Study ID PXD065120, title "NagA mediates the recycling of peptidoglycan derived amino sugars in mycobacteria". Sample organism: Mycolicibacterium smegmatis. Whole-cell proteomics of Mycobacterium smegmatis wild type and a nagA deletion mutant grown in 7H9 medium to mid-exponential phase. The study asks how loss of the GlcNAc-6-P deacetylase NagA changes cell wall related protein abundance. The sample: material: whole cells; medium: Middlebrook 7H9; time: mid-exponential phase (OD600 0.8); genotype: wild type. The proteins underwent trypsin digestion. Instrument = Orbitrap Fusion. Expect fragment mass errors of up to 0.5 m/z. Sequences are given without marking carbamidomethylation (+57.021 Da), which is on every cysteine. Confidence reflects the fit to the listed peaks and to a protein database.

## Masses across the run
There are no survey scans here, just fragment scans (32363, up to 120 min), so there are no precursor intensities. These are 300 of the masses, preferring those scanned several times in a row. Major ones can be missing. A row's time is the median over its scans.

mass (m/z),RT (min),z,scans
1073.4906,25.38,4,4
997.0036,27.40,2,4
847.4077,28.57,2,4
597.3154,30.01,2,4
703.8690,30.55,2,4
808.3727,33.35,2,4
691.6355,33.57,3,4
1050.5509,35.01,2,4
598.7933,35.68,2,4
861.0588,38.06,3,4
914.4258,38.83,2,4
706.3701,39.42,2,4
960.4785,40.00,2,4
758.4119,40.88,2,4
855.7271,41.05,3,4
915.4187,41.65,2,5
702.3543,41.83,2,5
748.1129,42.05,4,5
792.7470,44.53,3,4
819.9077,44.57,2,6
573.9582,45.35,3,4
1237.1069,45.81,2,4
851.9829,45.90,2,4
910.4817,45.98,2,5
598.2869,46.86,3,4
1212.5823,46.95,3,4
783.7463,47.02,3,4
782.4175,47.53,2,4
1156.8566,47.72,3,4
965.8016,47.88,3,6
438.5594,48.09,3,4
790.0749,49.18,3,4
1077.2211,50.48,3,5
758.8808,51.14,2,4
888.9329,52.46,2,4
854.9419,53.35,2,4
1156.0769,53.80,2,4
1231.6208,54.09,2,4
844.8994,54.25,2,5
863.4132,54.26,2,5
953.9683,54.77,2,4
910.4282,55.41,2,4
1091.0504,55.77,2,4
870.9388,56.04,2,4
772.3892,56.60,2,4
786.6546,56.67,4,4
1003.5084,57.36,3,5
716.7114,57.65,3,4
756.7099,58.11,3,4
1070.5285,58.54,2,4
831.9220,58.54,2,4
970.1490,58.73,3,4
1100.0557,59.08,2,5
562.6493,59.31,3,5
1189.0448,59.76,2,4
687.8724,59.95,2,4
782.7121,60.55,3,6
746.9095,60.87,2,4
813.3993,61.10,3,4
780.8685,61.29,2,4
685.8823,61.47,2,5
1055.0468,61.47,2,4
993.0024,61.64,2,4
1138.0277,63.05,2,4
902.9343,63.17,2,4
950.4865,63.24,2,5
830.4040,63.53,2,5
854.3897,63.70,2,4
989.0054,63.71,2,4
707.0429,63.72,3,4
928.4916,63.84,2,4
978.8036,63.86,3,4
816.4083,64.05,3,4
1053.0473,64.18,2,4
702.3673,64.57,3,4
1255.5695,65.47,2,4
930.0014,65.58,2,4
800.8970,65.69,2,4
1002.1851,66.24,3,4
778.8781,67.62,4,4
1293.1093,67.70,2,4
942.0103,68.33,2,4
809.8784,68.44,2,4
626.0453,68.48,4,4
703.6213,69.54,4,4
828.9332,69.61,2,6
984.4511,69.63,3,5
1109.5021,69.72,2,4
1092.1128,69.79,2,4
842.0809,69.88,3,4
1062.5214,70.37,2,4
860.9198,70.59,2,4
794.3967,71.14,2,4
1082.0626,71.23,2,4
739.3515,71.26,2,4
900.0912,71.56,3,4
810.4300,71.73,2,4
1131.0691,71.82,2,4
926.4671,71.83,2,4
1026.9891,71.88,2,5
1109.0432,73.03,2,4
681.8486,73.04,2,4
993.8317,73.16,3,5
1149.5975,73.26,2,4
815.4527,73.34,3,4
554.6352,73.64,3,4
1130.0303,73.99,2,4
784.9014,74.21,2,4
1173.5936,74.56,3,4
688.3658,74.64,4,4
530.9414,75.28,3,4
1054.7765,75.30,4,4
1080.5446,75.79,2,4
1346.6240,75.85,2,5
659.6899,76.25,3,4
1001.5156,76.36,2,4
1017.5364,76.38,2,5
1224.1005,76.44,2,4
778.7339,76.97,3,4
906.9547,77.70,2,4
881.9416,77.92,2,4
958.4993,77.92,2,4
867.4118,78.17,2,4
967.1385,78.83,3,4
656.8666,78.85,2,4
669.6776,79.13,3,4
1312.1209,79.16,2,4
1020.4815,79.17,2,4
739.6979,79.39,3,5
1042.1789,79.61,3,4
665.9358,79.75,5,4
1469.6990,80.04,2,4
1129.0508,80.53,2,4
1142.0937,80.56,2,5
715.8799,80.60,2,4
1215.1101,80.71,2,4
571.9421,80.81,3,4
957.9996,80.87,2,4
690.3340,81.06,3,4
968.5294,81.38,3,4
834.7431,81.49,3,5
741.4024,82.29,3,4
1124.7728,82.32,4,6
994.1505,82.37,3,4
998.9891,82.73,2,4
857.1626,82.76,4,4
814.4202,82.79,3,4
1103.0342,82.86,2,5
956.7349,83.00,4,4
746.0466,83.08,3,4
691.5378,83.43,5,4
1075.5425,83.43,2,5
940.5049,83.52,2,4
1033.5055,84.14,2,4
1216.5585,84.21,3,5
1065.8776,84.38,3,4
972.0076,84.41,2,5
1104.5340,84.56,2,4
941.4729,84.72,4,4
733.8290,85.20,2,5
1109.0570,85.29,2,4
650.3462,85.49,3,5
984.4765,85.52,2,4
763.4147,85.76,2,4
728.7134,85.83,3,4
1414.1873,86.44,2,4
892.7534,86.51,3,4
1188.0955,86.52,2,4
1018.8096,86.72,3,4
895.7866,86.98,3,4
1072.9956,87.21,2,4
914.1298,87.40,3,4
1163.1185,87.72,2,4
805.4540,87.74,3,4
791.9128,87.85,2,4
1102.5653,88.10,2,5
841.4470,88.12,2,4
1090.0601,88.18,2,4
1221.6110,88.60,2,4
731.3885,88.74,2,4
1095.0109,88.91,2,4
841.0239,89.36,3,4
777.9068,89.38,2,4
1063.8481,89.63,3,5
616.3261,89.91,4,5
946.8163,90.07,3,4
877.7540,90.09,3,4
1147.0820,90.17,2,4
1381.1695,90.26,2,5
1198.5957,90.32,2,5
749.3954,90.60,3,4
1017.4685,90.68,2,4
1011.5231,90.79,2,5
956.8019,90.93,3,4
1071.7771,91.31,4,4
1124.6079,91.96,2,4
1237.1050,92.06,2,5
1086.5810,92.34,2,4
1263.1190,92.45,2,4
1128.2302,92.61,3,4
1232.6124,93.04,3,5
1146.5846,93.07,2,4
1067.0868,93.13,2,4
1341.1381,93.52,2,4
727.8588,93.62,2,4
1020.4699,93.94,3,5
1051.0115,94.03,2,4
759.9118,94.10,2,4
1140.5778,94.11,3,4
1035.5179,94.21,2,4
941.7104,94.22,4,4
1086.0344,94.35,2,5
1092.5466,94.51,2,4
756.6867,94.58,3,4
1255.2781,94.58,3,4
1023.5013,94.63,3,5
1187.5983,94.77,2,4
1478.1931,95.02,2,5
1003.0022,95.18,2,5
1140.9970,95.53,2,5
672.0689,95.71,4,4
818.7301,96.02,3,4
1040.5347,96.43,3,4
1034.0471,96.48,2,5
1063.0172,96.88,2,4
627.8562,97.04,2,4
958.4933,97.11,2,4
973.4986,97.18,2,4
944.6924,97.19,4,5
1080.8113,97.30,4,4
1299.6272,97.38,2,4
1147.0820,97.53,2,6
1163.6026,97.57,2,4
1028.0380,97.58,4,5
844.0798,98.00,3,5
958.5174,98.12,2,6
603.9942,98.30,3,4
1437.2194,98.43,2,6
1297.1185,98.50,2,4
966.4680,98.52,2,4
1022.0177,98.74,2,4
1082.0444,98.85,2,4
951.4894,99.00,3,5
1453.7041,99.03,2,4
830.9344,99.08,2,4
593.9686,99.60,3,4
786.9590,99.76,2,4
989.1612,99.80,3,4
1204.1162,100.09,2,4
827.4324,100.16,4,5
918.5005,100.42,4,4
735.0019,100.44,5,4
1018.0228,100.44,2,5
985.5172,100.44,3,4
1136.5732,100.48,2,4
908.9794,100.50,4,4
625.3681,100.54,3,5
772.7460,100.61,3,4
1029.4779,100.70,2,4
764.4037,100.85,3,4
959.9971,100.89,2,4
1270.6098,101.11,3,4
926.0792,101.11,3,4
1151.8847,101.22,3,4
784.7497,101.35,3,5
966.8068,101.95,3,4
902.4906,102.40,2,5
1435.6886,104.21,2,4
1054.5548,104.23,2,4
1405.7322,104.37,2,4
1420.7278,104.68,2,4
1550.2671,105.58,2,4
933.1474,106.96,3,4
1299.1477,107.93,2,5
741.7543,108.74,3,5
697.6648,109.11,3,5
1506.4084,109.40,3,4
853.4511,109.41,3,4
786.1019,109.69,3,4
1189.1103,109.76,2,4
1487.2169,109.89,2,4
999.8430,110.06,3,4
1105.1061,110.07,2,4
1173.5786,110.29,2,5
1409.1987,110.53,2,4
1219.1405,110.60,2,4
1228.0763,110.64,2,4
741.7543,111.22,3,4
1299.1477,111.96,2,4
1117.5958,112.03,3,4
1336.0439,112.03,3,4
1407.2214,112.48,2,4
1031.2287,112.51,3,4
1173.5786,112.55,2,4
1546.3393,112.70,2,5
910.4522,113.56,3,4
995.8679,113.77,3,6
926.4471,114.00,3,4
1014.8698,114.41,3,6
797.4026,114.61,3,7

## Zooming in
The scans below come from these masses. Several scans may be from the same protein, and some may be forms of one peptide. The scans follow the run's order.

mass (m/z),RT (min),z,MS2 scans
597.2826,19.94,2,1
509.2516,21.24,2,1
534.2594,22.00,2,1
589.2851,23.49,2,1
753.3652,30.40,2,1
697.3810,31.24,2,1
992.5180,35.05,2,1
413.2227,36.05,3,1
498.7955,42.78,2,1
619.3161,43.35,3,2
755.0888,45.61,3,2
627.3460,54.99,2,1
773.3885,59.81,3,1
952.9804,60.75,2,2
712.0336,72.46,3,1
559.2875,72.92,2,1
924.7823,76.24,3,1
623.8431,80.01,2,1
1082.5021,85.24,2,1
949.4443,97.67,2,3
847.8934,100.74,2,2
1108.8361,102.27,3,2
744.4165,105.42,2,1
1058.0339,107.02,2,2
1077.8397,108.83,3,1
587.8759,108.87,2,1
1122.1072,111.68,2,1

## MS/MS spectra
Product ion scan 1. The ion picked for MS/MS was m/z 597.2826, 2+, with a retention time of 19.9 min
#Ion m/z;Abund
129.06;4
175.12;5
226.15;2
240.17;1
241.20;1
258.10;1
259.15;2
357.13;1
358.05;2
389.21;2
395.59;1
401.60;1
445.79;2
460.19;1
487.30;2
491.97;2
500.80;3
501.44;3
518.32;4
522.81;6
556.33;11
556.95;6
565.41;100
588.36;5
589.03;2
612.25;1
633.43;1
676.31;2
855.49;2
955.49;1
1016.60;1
Peptide: EQM[+15.9949]RDELTR (0.90)
Peaks accounted for: y1 175.12 | y3 389.21 | y4 518.32 | prec-H2O++ 588.36 | b5 676.31

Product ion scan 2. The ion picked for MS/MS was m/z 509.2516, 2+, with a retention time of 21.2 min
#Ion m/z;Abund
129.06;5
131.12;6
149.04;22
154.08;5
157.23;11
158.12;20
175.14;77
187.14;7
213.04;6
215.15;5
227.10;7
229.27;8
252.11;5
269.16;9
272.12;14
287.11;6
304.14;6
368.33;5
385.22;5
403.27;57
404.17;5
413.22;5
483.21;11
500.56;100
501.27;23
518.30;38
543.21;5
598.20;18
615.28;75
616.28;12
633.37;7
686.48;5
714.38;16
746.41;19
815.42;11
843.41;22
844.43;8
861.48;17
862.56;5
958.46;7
Peptide: RDIDDVER (0.99)
Peaks accounted for: a1 129.06 | y1-H2O 157.23 | y1-NH3 158.12 | y1 175.14 | b2 272.12 | y2-NH3 287.11 | y2 304.14 | b3-NH3 368.33 | y3 403.27 | y3 M+1 404.17 | b4-NH3 483.21 | prec-H2O++ 500.56 | y4 518.30 | b5-NH3 598.20 | b5 615.28 | y5 633.37 | a6 686.48 | b6 714.38 | y6 746.41 | a7 815.42 | b7 843.41 | y7 861.48 | y7 M+1 862.56

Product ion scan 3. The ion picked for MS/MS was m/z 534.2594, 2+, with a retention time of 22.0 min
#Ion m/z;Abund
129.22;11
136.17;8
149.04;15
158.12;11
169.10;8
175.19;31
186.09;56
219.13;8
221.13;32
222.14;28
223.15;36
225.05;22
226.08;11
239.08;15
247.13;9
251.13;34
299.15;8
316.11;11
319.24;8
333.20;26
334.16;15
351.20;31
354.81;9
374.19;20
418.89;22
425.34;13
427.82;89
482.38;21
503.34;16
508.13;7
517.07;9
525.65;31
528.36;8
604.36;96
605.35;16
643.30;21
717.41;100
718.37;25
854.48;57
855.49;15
Peptide: RELEDYSR (0.90)
Peaks accounted for: a1 129.22 | Imm-Y 136.17 | y1-NH3 158.12 | y1 175.19 | y3 425.34 | prec-H2O++ 525.65 | b4 528.36 | b5 643.30

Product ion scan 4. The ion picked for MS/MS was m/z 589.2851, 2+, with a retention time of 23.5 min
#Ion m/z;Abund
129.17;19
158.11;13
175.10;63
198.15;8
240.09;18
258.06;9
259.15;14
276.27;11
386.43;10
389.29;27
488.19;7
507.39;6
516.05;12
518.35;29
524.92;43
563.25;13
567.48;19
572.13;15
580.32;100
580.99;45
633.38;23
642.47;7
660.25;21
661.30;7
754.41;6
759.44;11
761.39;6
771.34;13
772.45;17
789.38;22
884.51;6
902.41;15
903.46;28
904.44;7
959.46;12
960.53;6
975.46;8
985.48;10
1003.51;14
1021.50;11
Compared with scan 1, this peptide measures about 15.99 Da lighter. Shared peaks include scan 1's y1 and y4. Moved by the same mass: scan 1's b5 to 660.25.
Peptide: EQMRDELTR (0.99)
Peaks accounted for: y1-NH3 158.11 | y1 175.10 | b2-H2O 240.09 | b2 258.06 | y2-NH3 259.15 | y2 276.27 | y6-H2O++ or b6-H2O++ 386.43 | y3 or b3 389.29 | y8-H2O++ 516.05 | y4 518.35 | y8++ 524.92 | prec-H2O++ 580.32 | y5 633.38 | b5-H2O 642.47 | b5 660.25 | b5 M+1 661.30 | a6 761.39 | b6-H2O 771.34 | y6-NH3 772.45 | b6 or y6 789.38 | b7-H2O 884.51 | b7 902.41 | y7-NH3 903.46 | y7-NH3 M+1 904.44 | a8 975.46 | b8-H2O 985.48 | b8 1003.51

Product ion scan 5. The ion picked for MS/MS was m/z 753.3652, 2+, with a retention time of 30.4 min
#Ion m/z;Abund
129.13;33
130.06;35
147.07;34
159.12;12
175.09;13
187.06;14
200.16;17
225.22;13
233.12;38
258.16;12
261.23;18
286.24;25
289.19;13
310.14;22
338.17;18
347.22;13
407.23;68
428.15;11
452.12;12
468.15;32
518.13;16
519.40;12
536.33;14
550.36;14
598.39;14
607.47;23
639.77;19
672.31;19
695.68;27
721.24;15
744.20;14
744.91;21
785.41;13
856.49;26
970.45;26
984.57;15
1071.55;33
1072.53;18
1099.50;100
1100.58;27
Peptide: DAAREELANEPYK (0.99)
Peaks accounted for: y1-H2O 129.13 | y1-NH3 130.06 | y1 147.07 | a2 159.12 | b2 187.06 | b3 258.16 | y2 310.14 | y3 407.23 | y4 536.33 | b10++ 550.36 | b6 672.31 | y6 721.24 | prec-H2O++ 744.20 | b7 785.41 | b8 856.49 | b9 970.45 | a10 1071.55 | b10 1099.50 | b10 M+1 1100.58

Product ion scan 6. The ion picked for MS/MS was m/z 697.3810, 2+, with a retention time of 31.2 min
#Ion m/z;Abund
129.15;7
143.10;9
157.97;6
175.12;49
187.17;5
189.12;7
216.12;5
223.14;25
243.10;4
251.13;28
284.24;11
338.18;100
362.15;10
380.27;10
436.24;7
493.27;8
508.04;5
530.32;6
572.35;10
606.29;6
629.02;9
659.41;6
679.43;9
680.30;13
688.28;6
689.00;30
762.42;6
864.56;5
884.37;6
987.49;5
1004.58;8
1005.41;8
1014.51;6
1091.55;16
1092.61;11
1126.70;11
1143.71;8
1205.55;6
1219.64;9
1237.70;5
Peptide: HLELIEEAQRR (0.99)
Peaks accounted for: y1 175.12 | a2 223.14 | b2 251.13 | b3-H2O 362.15 | b3 380.27 | b4 493.27 | y8++ 508.04 | y4 530.32 | y9++ 572.35 | b5 606.29 | y10++ 629.02 | y5 659.41 | prec-H2O++ 688.28 | b7 864.56 | y7-NH3 884.37 | y8 1014.51 | y9 1143.71 | b10 1219.64

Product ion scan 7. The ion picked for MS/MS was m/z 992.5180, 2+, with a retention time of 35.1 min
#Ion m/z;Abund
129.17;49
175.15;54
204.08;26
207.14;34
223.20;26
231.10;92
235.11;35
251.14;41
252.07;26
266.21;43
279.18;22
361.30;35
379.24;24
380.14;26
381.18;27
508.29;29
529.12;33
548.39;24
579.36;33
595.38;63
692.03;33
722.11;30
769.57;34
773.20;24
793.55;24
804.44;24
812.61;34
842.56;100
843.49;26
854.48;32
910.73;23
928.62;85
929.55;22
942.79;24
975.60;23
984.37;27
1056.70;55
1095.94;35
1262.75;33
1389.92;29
Peptide: KHLEAGYEFVNTPHITK (0.90)
Peaks accounted for: y1-H2O 129.17 | b2 266.21 | y3 361.30 | b3 379.24 | b4 508.29 | y9++ 529.12 | b5 579.36 | y5 595.38 | y7-NH3 793.55 | b14++ 812.61 | y16++ or b8 928.62 | prec-NH3++ 984.37 | y9 1056.70 | b12 1389.92

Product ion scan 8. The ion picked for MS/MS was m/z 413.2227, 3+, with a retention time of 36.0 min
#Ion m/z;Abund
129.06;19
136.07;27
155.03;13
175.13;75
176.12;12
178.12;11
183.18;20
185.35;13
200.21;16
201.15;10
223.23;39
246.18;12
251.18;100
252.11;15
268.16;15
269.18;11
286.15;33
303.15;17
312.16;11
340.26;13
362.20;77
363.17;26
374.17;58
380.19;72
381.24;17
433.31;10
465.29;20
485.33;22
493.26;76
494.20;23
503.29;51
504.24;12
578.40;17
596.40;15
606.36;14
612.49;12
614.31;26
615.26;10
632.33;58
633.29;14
Against scan 6, the neutral mass is about 156.10 Da lighter. Recurring here: that scan's b2, b3, b4, b5 and y1. Moved by the same mass: that scan's y4 to 374.17 (y3 here), y5 to 503.29 (y4 here).
Peptide: HLELIEEAQR (0.99)
Peaks accounted for: y1 175.13 | a2 223.23 | b2 251.18 | y2-NH3 286.15 | y2 303.15 | b3-H2O 362.20 | b3-H2O M+1 363.17 | y3 374.17 | b3 380.19 | b3 M+1 381.24 | a4 465.29 | y8-H2O++ or y4-H2O 485.33 | b4 493.26 | y4 503.29 | y4 M+1 504.24 | b5 606.36 | y5 632.33 | y5 M+1 633.29

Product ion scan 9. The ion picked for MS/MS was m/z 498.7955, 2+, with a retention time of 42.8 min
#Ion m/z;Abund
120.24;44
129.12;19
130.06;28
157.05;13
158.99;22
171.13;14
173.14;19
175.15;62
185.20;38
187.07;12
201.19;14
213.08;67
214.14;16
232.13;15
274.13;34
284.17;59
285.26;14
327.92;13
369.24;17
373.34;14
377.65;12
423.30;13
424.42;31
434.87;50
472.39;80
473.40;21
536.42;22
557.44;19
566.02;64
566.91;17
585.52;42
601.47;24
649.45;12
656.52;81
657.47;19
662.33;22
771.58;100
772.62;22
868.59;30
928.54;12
Peptide: GAPDAIVVVR (0.99)
Peaks accounted for: b2 129.12 | y1 175.15 | y2 274.13 | y3 373.34 | y8++ 434.87 | y4 472.39 | y4 M+1 473.40 | y5 585.52 | y6 656.52 | y6 M+1 657.47 | y7 771.58 | y7 M+1 772.62 | y8 868.59

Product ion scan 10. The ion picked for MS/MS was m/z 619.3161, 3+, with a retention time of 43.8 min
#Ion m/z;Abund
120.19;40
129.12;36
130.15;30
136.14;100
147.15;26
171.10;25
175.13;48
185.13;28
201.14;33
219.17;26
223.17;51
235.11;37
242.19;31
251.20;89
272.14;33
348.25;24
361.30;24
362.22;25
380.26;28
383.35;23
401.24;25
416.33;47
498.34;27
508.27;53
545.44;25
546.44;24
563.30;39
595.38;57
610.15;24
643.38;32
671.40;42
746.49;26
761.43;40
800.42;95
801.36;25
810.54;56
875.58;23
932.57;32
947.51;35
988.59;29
Compared with scan 7, the neutral mass is about 128.09 Da lighter. The peaks in common include scan 7's y3 and y5. Moved by the same mass: that scan's b3 to 251.20 (b2 here), b4 to 380.26 (b3 here).
Peptide: HLEAGYEFVNTPHITK (0.99)
Peaks accounted for: Imm-F 120.19 | y1-H2O 129.12 | Imm-Y 136.14 | y1 147.15 | a2 223.17 | b2 251.20 | y3 361.30 | b3-H2O 362.22 | b3 380.26 | y4 498.34 | b5 508.27 | y5 595.38 | b6 671.40 | b7 800.42 | b7 M+1 801.36 | y7 810.54 | b8 947.51

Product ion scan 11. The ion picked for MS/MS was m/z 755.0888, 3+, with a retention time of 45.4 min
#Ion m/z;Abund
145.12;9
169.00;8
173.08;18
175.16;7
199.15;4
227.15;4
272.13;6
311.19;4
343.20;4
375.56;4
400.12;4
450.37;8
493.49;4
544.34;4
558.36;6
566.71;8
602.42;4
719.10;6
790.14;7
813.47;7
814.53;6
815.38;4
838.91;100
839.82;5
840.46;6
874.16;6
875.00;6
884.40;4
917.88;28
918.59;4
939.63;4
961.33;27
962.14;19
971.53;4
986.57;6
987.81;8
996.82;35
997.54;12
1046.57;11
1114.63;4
Peptide: TAVASSAPAAPIRVPAGTTAGAAVR (0.90)
Peaks accounted for: a2 145.12 | b2 173.08 | y1 175.16 | b3 272.13 | b4 343.20 | y6 544.34 | y15++ 719.10 | y17++ 790.14 | y18++ 838.91 | y19++ 874.16 | y20++ 917.88 | y21++ 961.33 | y11 971.53 | b23-H2O++ 986.57 | y22++ 996.82 | y23++ 1046.57

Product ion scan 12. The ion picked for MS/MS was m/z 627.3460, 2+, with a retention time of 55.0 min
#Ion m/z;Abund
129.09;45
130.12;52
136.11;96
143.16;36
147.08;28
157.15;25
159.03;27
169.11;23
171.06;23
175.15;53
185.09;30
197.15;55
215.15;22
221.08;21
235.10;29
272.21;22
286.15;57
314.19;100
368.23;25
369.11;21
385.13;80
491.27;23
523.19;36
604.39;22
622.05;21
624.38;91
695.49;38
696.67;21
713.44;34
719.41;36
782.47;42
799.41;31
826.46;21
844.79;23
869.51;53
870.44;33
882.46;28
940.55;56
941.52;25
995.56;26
Peptide: [+42.0106]-TAVASSAPAAPIR (0.99)
Peaks accounted for: y1-H2O 157.15 | y1 175.15 | b2-H2O 197.15 | b2 215.15 | a3 286.15 | b3 314.19 | y3-NH3 or b4-NH3 368.23 | y3 or b4 385.13 | y6 624.38 | y7 695.49 | y7 M+1 696.67 | y8 782.47 | y9 869.51 | y9 M+1 870.44 | y10 940.55 | y10 M+1 941.52

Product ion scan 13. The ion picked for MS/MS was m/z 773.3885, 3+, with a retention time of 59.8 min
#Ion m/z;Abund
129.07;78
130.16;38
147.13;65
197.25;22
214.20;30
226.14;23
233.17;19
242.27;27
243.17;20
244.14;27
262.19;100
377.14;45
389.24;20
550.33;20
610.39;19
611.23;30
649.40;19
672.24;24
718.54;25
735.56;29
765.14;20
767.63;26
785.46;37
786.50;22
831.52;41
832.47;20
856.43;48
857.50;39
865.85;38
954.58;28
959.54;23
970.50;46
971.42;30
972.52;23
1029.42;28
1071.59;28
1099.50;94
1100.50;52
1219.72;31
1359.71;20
Against scan 5, the neutral mass is about 812.43 Da heavier. Shared peaks include that scan's b6, b7, b8, b9, b10, b10++ and y1. Shifted by that mass: that scan's y3 to 1219.72 (y10 here).
Peptide: DAAREELANEPYKLELVDDK (0.99)
Peaks accounted for: y1-H2O 129.07 | y1 147.13 | y2-H2O 244.14 | y2 262.19 | y3 377.14 | b10++ 550.33 | y10++ 610.39 | b6 672.24 | y6 718.54 | b13-H2O++ 735.56 | b7 785.46 | b7 M+1 786.50 | y7 831.52 | y7 M+1 832.47 | b8 856.43 | b15++ 865.85 | y8 959.54 | b9 970.50 | b9 M+1 971.42 | b18++ 1029.42 | a10 1071.59 | b10 1099.50 | b10 M+1 1100.50 | y10 1219.72 | b12 1359.71

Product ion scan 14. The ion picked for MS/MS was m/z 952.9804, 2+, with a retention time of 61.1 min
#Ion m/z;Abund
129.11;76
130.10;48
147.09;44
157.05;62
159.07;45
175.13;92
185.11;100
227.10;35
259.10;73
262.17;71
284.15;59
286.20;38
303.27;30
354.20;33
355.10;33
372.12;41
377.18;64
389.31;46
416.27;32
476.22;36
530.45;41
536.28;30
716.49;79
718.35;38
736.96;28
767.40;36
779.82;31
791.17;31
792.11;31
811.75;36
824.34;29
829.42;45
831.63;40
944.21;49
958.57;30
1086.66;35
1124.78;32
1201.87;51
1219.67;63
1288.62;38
Against scan 13, this peptide measures about 413.20 Da lighter. The peaks in common include that scan's y1, y2, y3, y6 and y10. Shifted by that mass: scan 13's b6 to 259.10 (b2 here), b7 to 372.12 (b3 here).
Peptide: EELANEPYKLELVDDK (0.98)
Peaks accounted for: y1-H2O 129.11 | y1 147.09 | b2 259.10 | y2 262.17 | b3-H2O 354.20 | b3 372.12 | y3 377.18 | y4 476.22 | y6 718.35 | y13++ 767.40 | y14++ 824.34 | prec-H2O++ 944.21 | y10 1219.67

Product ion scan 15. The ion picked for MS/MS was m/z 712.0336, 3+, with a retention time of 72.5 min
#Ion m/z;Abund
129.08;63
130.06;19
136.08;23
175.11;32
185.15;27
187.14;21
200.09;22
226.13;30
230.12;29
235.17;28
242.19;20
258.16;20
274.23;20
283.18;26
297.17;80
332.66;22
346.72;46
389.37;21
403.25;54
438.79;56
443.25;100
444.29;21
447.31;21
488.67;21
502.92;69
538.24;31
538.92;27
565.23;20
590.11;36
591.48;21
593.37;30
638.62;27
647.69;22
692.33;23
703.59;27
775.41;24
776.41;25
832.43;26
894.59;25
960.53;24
Peptide: HSCAHVLAQAVQELFPQAK (0.99)
Peaks accounted for: y1-H2O 129.08 | y2-H2O 200.09 | b5++ 297.17 | b6++ 346.72 | b7++ 403.25 | b8++ 438.79 | y4 443.25 | y4 M+1 444.29 | b9++ 502.92 | b10++ 538.24 | y5 590.11 | b5 593.37 | b6 692.33 | y6 703.59 | y7 832.43 | y8 960.53

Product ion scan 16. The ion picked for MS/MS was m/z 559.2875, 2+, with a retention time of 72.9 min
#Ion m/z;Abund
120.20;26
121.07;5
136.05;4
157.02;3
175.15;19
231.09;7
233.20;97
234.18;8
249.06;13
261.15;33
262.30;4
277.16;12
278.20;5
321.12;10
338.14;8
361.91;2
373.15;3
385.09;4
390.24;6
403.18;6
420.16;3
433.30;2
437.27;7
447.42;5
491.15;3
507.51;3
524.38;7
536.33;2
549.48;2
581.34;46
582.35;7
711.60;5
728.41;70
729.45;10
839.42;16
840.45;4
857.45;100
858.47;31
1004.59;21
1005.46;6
Peptide: LFEFGSVYR (0.99)
Peaks accounted for: Imm-F 120.20 | Imm-Y 136.05 | y1 175.15 | a2 233.20 | b2 261.15 | y2-NH3 321.12 | y2 338.14 | b3 390.24 | y3 437.27 | y4 524.38 | y5 581.34 | y5 M+1 582.35 | y6 728.41 | y6 M+1 729.45 | y7-H2O 839.42 | y7 857.45 | y7 M+1 858.47 | y8 1004.59 | y8 M+1 1005.46

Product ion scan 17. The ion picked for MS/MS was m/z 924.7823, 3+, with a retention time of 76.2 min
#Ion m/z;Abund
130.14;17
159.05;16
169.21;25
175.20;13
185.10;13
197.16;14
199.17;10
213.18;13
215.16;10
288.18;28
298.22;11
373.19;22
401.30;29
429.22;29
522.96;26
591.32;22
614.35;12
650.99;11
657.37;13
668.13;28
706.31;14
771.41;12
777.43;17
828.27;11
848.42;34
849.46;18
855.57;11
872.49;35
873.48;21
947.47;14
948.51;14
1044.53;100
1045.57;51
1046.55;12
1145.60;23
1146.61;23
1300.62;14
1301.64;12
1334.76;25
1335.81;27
Peptide: LRDLSWTPDTDVEVTPVAADTEEGR (0.90)
Peaks accounted for: Imm-W 159.05 | y1 175.20 | y2-NH3 215.16 | y10++ 522.96 | y5 591.32 | b11++ 650.99 | y6 706.31 | b6 771.41 | y7 777.43 | y8 848.42 | y8 M+1 849.46 | b7 872.49 | b7 M+1 873.48 | y9 947.47 | y10 1044.53 | y10 M+1 1045.57 | y11 1145.60 | b11 1300.62 | b11 M+1 1301.64

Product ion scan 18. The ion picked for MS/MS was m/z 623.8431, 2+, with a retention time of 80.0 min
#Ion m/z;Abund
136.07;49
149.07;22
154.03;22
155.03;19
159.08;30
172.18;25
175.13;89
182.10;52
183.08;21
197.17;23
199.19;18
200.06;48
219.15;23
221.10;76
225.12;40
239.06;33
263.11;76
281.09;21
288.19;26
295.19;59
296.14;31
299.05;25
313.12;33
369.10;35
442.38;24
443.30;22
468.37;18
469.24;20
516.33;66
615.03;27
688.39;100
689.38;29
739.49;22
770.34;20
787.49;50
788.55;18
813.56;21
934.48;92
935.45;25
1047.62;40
Peptide: QAIFVGDLIDR (0.99)
Peaks accounted for: a2 172.18 | y1 175.13 | b2-H2O 182.10 | b2 200.06 | b3-H2O 295.19 | b3 313.12 | b4-H2O 442.38 | y4 516.33 | prec-H2O++ 615.03 | y6 688.39 | y6 M+1 689.38 | y7-NH3 770.34 | y7 787.49 | y7 M+1 788.55 | y8 934.48 | y8 M+1 935.45 | y9 1047.62

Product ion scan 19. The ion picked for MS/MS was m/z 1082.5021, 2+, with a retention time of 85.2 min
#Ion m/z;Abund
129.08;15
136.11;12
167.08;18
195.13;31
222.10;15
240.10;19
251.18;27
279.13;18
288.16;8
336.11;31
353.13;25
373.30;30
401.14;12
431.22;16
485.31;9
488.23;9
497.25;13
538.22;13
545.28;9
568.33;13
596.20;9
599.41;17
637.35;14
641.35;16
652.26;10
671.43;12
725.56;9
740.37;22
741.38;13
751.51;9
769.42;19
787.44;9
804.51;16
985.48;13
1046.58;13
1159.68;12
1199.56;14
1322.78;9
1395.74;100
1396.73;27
Peptide: DYGLDDYYLELSTKDPEK (0.90)
Peaks accounted for: y1-H2O 129.08 | Imm-Y 136.11 | a2 251.18 | b2 279.13 | b3 336.11 | y3 373.30 | b4-H2O 431.22 | y4 488.23 | y5-NH3 599.41 | y7-NH3 787.44 | y7 804.51 | y9 1046.58 | y10 1159.68 | y11 1322.78

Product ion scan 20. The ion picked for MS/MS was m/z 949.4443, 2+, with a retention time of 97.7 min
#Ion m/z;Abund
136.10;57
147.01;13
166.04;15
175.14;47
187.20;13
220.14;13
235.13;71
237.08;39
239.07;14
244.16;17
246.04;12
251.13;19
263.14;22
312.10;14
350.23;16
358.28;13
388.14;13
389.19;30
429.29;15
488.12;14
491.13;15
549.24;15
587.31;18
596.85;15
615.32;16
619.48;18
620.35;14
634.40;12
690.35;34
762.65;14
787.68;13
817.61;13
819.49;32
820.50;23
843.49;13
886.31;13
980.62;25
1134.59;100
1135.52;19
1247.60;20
Peptide: YVGSDEIWEEATETLR (0.99)
Peaks accounted for: y1 175.14 | a2 235.13 | b2 263.14 | b4-H2O or y3 389.19 | y10-H2O++ 615.32 | y5 619.48 | y6 690.35 | y7 819.49 | y9 1134.59 | y9 M+1 1135.52 | y10 1247.60

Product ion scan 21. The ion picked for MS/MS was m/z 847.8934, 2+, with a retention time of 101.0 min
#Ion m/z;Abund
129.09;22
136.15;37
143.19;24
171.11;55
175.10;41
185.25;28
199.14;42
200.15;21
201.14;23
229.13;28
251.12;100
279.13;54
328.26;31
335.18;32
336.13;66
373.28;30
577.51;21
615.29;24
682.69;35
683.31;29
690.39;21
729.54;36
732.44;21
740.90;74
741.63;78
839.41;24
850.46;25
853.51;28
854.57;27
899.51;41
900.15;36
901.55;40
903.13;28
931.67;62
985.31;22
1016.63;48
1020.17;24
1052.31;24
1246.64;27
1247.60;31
Against scan 19, this peptide measures about 469.22 Da lighter. The peaks in common include scan 19's b2 and b3. Moved by the same mass: scan 19's y7 to 335.18 (y3 here), y9 to 577.51 (y5 here), y10 to 690.39 (y6 here), y11 to 853.51 (y7 here).
Peptide: DYGLDDYYLELSTK (0.99)
Peaks accounted for: y1-H2O 129.09 | Imm-Y 136.15 | a2 251.12 | b2 279.13 | y3 335.18 | b3 336.13 | y5 577.51 | y6 690.39 | y7 853.51 | y8 1016.63 | y10 1246.64 | b10 1247.60

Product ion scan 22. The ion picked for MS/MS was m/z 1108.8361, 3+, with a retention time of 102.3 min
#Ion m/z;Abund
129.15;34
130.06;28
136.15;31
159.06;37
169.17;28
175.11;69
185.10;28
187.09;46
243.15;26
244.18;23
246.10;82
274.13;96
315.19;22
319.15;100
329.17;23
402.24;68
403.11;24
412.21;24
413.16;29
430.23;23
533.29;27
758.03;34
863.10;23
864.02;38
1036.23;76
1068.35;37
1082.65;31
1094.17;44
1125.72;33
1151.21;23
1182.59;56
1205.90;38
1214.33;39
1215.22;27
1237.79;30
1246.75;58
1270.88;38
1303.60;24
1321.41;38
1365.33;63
Peptide: SWQMSTIQLDFNM[+15.9949]PDRFELEYTAADGSR (0.90)
Peaks accounted for: Imm-Y 136.15 | Imm-W 159.06 | y1 175.11 | a2 246.10 | b2 274.13 | y3 319.15 | b3 402.24 | b3 M+1 403.11 | b4 533.29 | y13++ 758.03 | y22-H2O+++ or y22-NH3+++ 863.10 | y15++ 864.02 | y18++ 1068.35 | y10 1082.65 | y19++ 1125.72

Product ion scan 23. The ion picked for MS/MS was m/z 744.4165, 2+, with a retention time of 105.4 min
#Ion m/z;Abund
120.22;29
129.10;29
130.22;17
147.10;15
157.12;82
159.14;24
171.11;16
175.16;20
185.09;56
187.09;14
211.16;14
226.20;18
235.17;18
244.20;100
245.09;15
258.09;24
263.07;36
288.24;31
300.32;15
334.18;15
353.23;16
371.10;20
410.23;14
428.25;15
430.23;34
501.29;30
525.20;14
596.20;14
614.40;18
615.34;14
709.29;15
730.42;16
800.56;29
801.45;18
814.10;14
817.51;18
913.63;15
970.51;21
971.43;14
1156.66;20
Peptide: ALFDAGLSVIAWPK (0.99)
Peaks accounted for: Imm-F 120.22 | y1-H2O 129.10 | y1 147.10 | a2 157.12 | Imm-W 159.14 | b2 185.09 | y2-H2O 226.20 | y2 244.20 | y3 430.23 | y4 501.29 | y5 614.40 | y7 800.56 | y7 M+1 801.45 | y8 913.63 | y9 970.51 | y9 M+1 971.43 | y11 1156.66

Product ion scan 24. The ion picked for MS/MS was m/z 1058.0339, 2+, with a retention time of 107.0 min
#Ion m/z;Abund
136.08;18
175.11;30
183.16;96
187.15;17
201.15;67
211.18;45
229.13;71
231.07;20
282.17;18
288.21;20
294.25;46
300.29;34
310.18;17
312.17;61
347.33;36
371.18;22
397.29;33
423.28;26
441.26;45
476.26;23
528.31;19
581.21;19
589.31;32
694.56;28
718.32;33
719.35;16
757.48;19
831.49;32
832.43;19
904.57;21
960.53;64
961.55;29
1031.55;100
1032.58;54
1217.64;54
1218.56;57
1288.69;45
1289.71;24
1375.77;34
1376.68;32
Peptide: DLAPITESAWAEIELEATR (0.99)
Peaks accounted for: y1 175.11 | a2 201.15 | b2-H2O 211.18 | b2 229.13 | b3-H2O 282.17 | b3 300.29 | y3 347.33 | b4 397.29 | y4 476.26 | y5 589.31 | y6 718.32 | y6 M+1 719.35 | y7 831.49 | y7 M+1 832.43 | y8 960.53 | y8 M+1 961.55 | y9 1031.55 | y9 M+1 1032.58 | y10 1217.64 | y11 1288.69 | y11 M+1 1289.71 | y12 1375.77 | y12 M+1 1376.68

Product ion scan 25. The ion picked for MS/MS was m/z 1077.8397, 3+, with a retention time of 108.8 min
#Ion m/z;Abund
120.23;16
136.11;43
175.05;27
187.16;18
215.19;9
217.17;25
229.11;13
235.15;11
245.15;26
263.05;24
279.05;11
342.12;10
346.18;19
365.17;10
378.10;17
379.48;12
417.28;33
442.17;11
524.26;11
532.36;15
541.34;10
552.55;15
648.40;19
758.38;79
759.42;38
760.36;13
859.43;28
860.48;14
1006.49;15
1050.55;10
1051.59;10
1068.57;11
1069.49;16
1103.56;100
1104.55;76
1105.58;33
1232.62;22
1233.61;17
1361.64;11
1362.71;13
Peptide: LGIGPPITDGFYYDFDVEEPFTPEDLER (0.90)
Peaks accounted for: Imm-F 120.23 | Imm-Y 136.11 | y1 175.05 | y3 417.28 | y4 532.36 | y9++ 552.55 | b7 648.40 | y6 758.38 | y6 M+1 759.42 | y7 859.43 | y7 M+1 860.48 | y8 1006.49 | b11-H2O 1050.55 | b11 1068.57 | y9 1103.56 | y9 M+1 1104.55 | y10 1232.62 | y10 M+1 1233.61 | y11 1361.64

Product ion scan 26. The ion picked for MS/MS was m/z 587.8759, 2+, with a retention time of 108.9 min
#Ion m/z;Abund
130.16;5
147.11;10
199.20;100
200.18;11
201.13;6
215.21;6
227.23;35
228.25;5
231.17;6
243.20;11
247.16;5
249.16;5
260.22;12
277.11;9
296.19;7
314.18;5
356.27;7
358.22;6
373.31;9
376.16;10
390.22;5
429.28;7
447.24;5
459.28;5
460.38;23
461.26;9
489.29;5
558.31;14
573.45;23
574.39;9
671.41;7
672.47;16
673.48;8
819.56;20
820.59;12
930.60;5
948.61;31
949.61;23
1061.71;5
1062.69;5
Peptide: LLEFVLSLLK (0.99)
Peaks accounted for: y1-NH3 130.16 | y1 147.11 | a2 199.20 | b2 227.23 | y2-NH3 243.20 | y2 260.22 | y3 373.31 | y4 460.38 | y4 M+1 461.26 | y5 573.45 | y5 M+1 574.39 | y6 672.47 | y6 M+1 673.48 | y7 819.56 | y7 M+1 820.59 | y8-H2O 930.60 | y8 948.61 | y8 M+1 949.61 | y9 1061.71

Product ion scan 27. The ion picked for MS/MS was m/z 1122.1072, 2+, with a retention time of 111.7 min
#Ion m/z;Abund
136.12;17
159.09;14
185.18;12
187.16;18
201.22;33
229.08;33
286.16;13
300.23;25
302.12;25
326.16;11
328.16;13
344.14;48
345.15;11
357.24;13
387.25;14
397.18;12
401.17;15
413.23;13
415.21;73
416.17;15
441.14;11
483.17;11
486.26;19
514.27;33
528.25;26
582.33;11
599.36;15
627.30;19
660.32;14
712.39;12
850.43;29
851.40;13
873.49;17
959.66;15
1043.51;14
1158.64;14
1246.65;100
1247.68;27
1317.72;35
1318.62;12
Peptide: LVDGEIIWAPAIDGAFVLSTR (0.90)
Peaks accounted for: Imm-W 159.09 | a2 185.18 | a3 300.23 | b3 328.16 | a4 357.24 | a5 486.26 | b5 514.27 | a6 599.36 | b6 627.30 | a7 712.39 | y8 850.43 | y8 M+1 851.40 | y12 1246.65 | y12 M+1 1247.68 | y13 1317.72 | y13 M+1 1318.62

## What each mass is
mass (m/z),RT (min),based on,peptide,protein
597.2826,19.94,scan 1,EQM[+15.9949]RDELTR,thrS
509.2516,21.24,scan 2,RDIDDVER,Type 1 encapsulin shell protein (A0R4H0)
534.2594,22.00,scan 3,RELEDYSR,thrS
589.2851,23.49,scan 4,EQMRDELTR,thrS
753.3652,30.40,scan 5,DAAREELANEPYK,thrS
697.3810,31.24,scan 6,HLELIEEAQRR,thrS
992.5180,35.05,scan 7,KHLEAGYEFVNTPHITK,thrS
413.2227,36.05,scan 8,HLELIEEAQR,thrS
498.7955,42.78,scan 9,GAPDAIVVVR,thrS
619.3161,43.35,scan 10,HLEAGYEFVNTPHITK,thrS
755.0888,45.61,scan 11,TAVASSAPAAPIRVPAGTTAGAAVR,thrS
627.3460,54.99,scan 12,[+42.0106]-TAVASSAPAAPIR,thrS
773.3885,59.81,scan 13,DAAREELANEPYKLELVDDK,thrS
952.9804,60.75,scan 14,EELANEPYKLELVDDK,thrS
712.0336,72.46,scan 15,HSCAHVLAQAVQELFPQAK,thrS
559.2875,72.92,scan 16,LFEFGSVYR,thrS
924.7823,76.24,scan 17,LRDLSWTPDTDVEVTPVAADTEEGR,thrS
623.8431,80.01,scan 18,QAIFVGDLIDR,Diadenosine tetraphosphatase and related serine/threonine protein phosphatase (I7G558)
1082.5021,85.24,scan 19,DYGLDDYYLELSTKDPEK,thrS
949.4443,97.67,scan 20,YVGSDEIWEEATETLR,thrS
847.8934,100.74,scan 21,DYGLDDYYLELSTK,thrS
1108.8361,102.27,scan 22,SWQMSTIQLDFNM[+15.9949]PDRFELEYTAADGSR,thrS
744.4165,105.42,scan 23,ALFDAGLSVIAWPK,fadE31
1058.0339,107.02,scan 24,DLAPITESAWAEIELEATR,Type 1 encapsulin shell protein (A0R4H0)
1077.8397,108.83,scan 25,LGIGPPITDGFYYDFDVEEPFTPEDLER,thrS
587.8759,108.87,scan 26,LLEFVLSLLK,thrS
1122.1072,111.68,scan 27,LVDGEIIWAPAIDGAFVLSTR,Type 1 encapsulin shell protein (A0R4H0)

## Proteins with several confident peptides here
- Scans 1, 3, 4, 5, 6, 7, 8, 9, 10, 11, 12, 13, 14, 15, 16, 17, 19, 20, 21, 22, 25 and 26: 21 peptides of Threonine--tRNA ligase (thrS, A0QWG2). These scans cover residues 2-26, 34-43, 49-73, 78-124, 148-167, 250-260, 294-301, 303-319, 387-395, 423-475 and 510-537 of its 684 residues.
- Scans 2, 24 and 27: 3 peptides of Type 1 encapsulin shell protein (MSMEG_5830, A0R4H0). These scans cover residues 7-25, 87-94 and 198-218 of its 265 residues.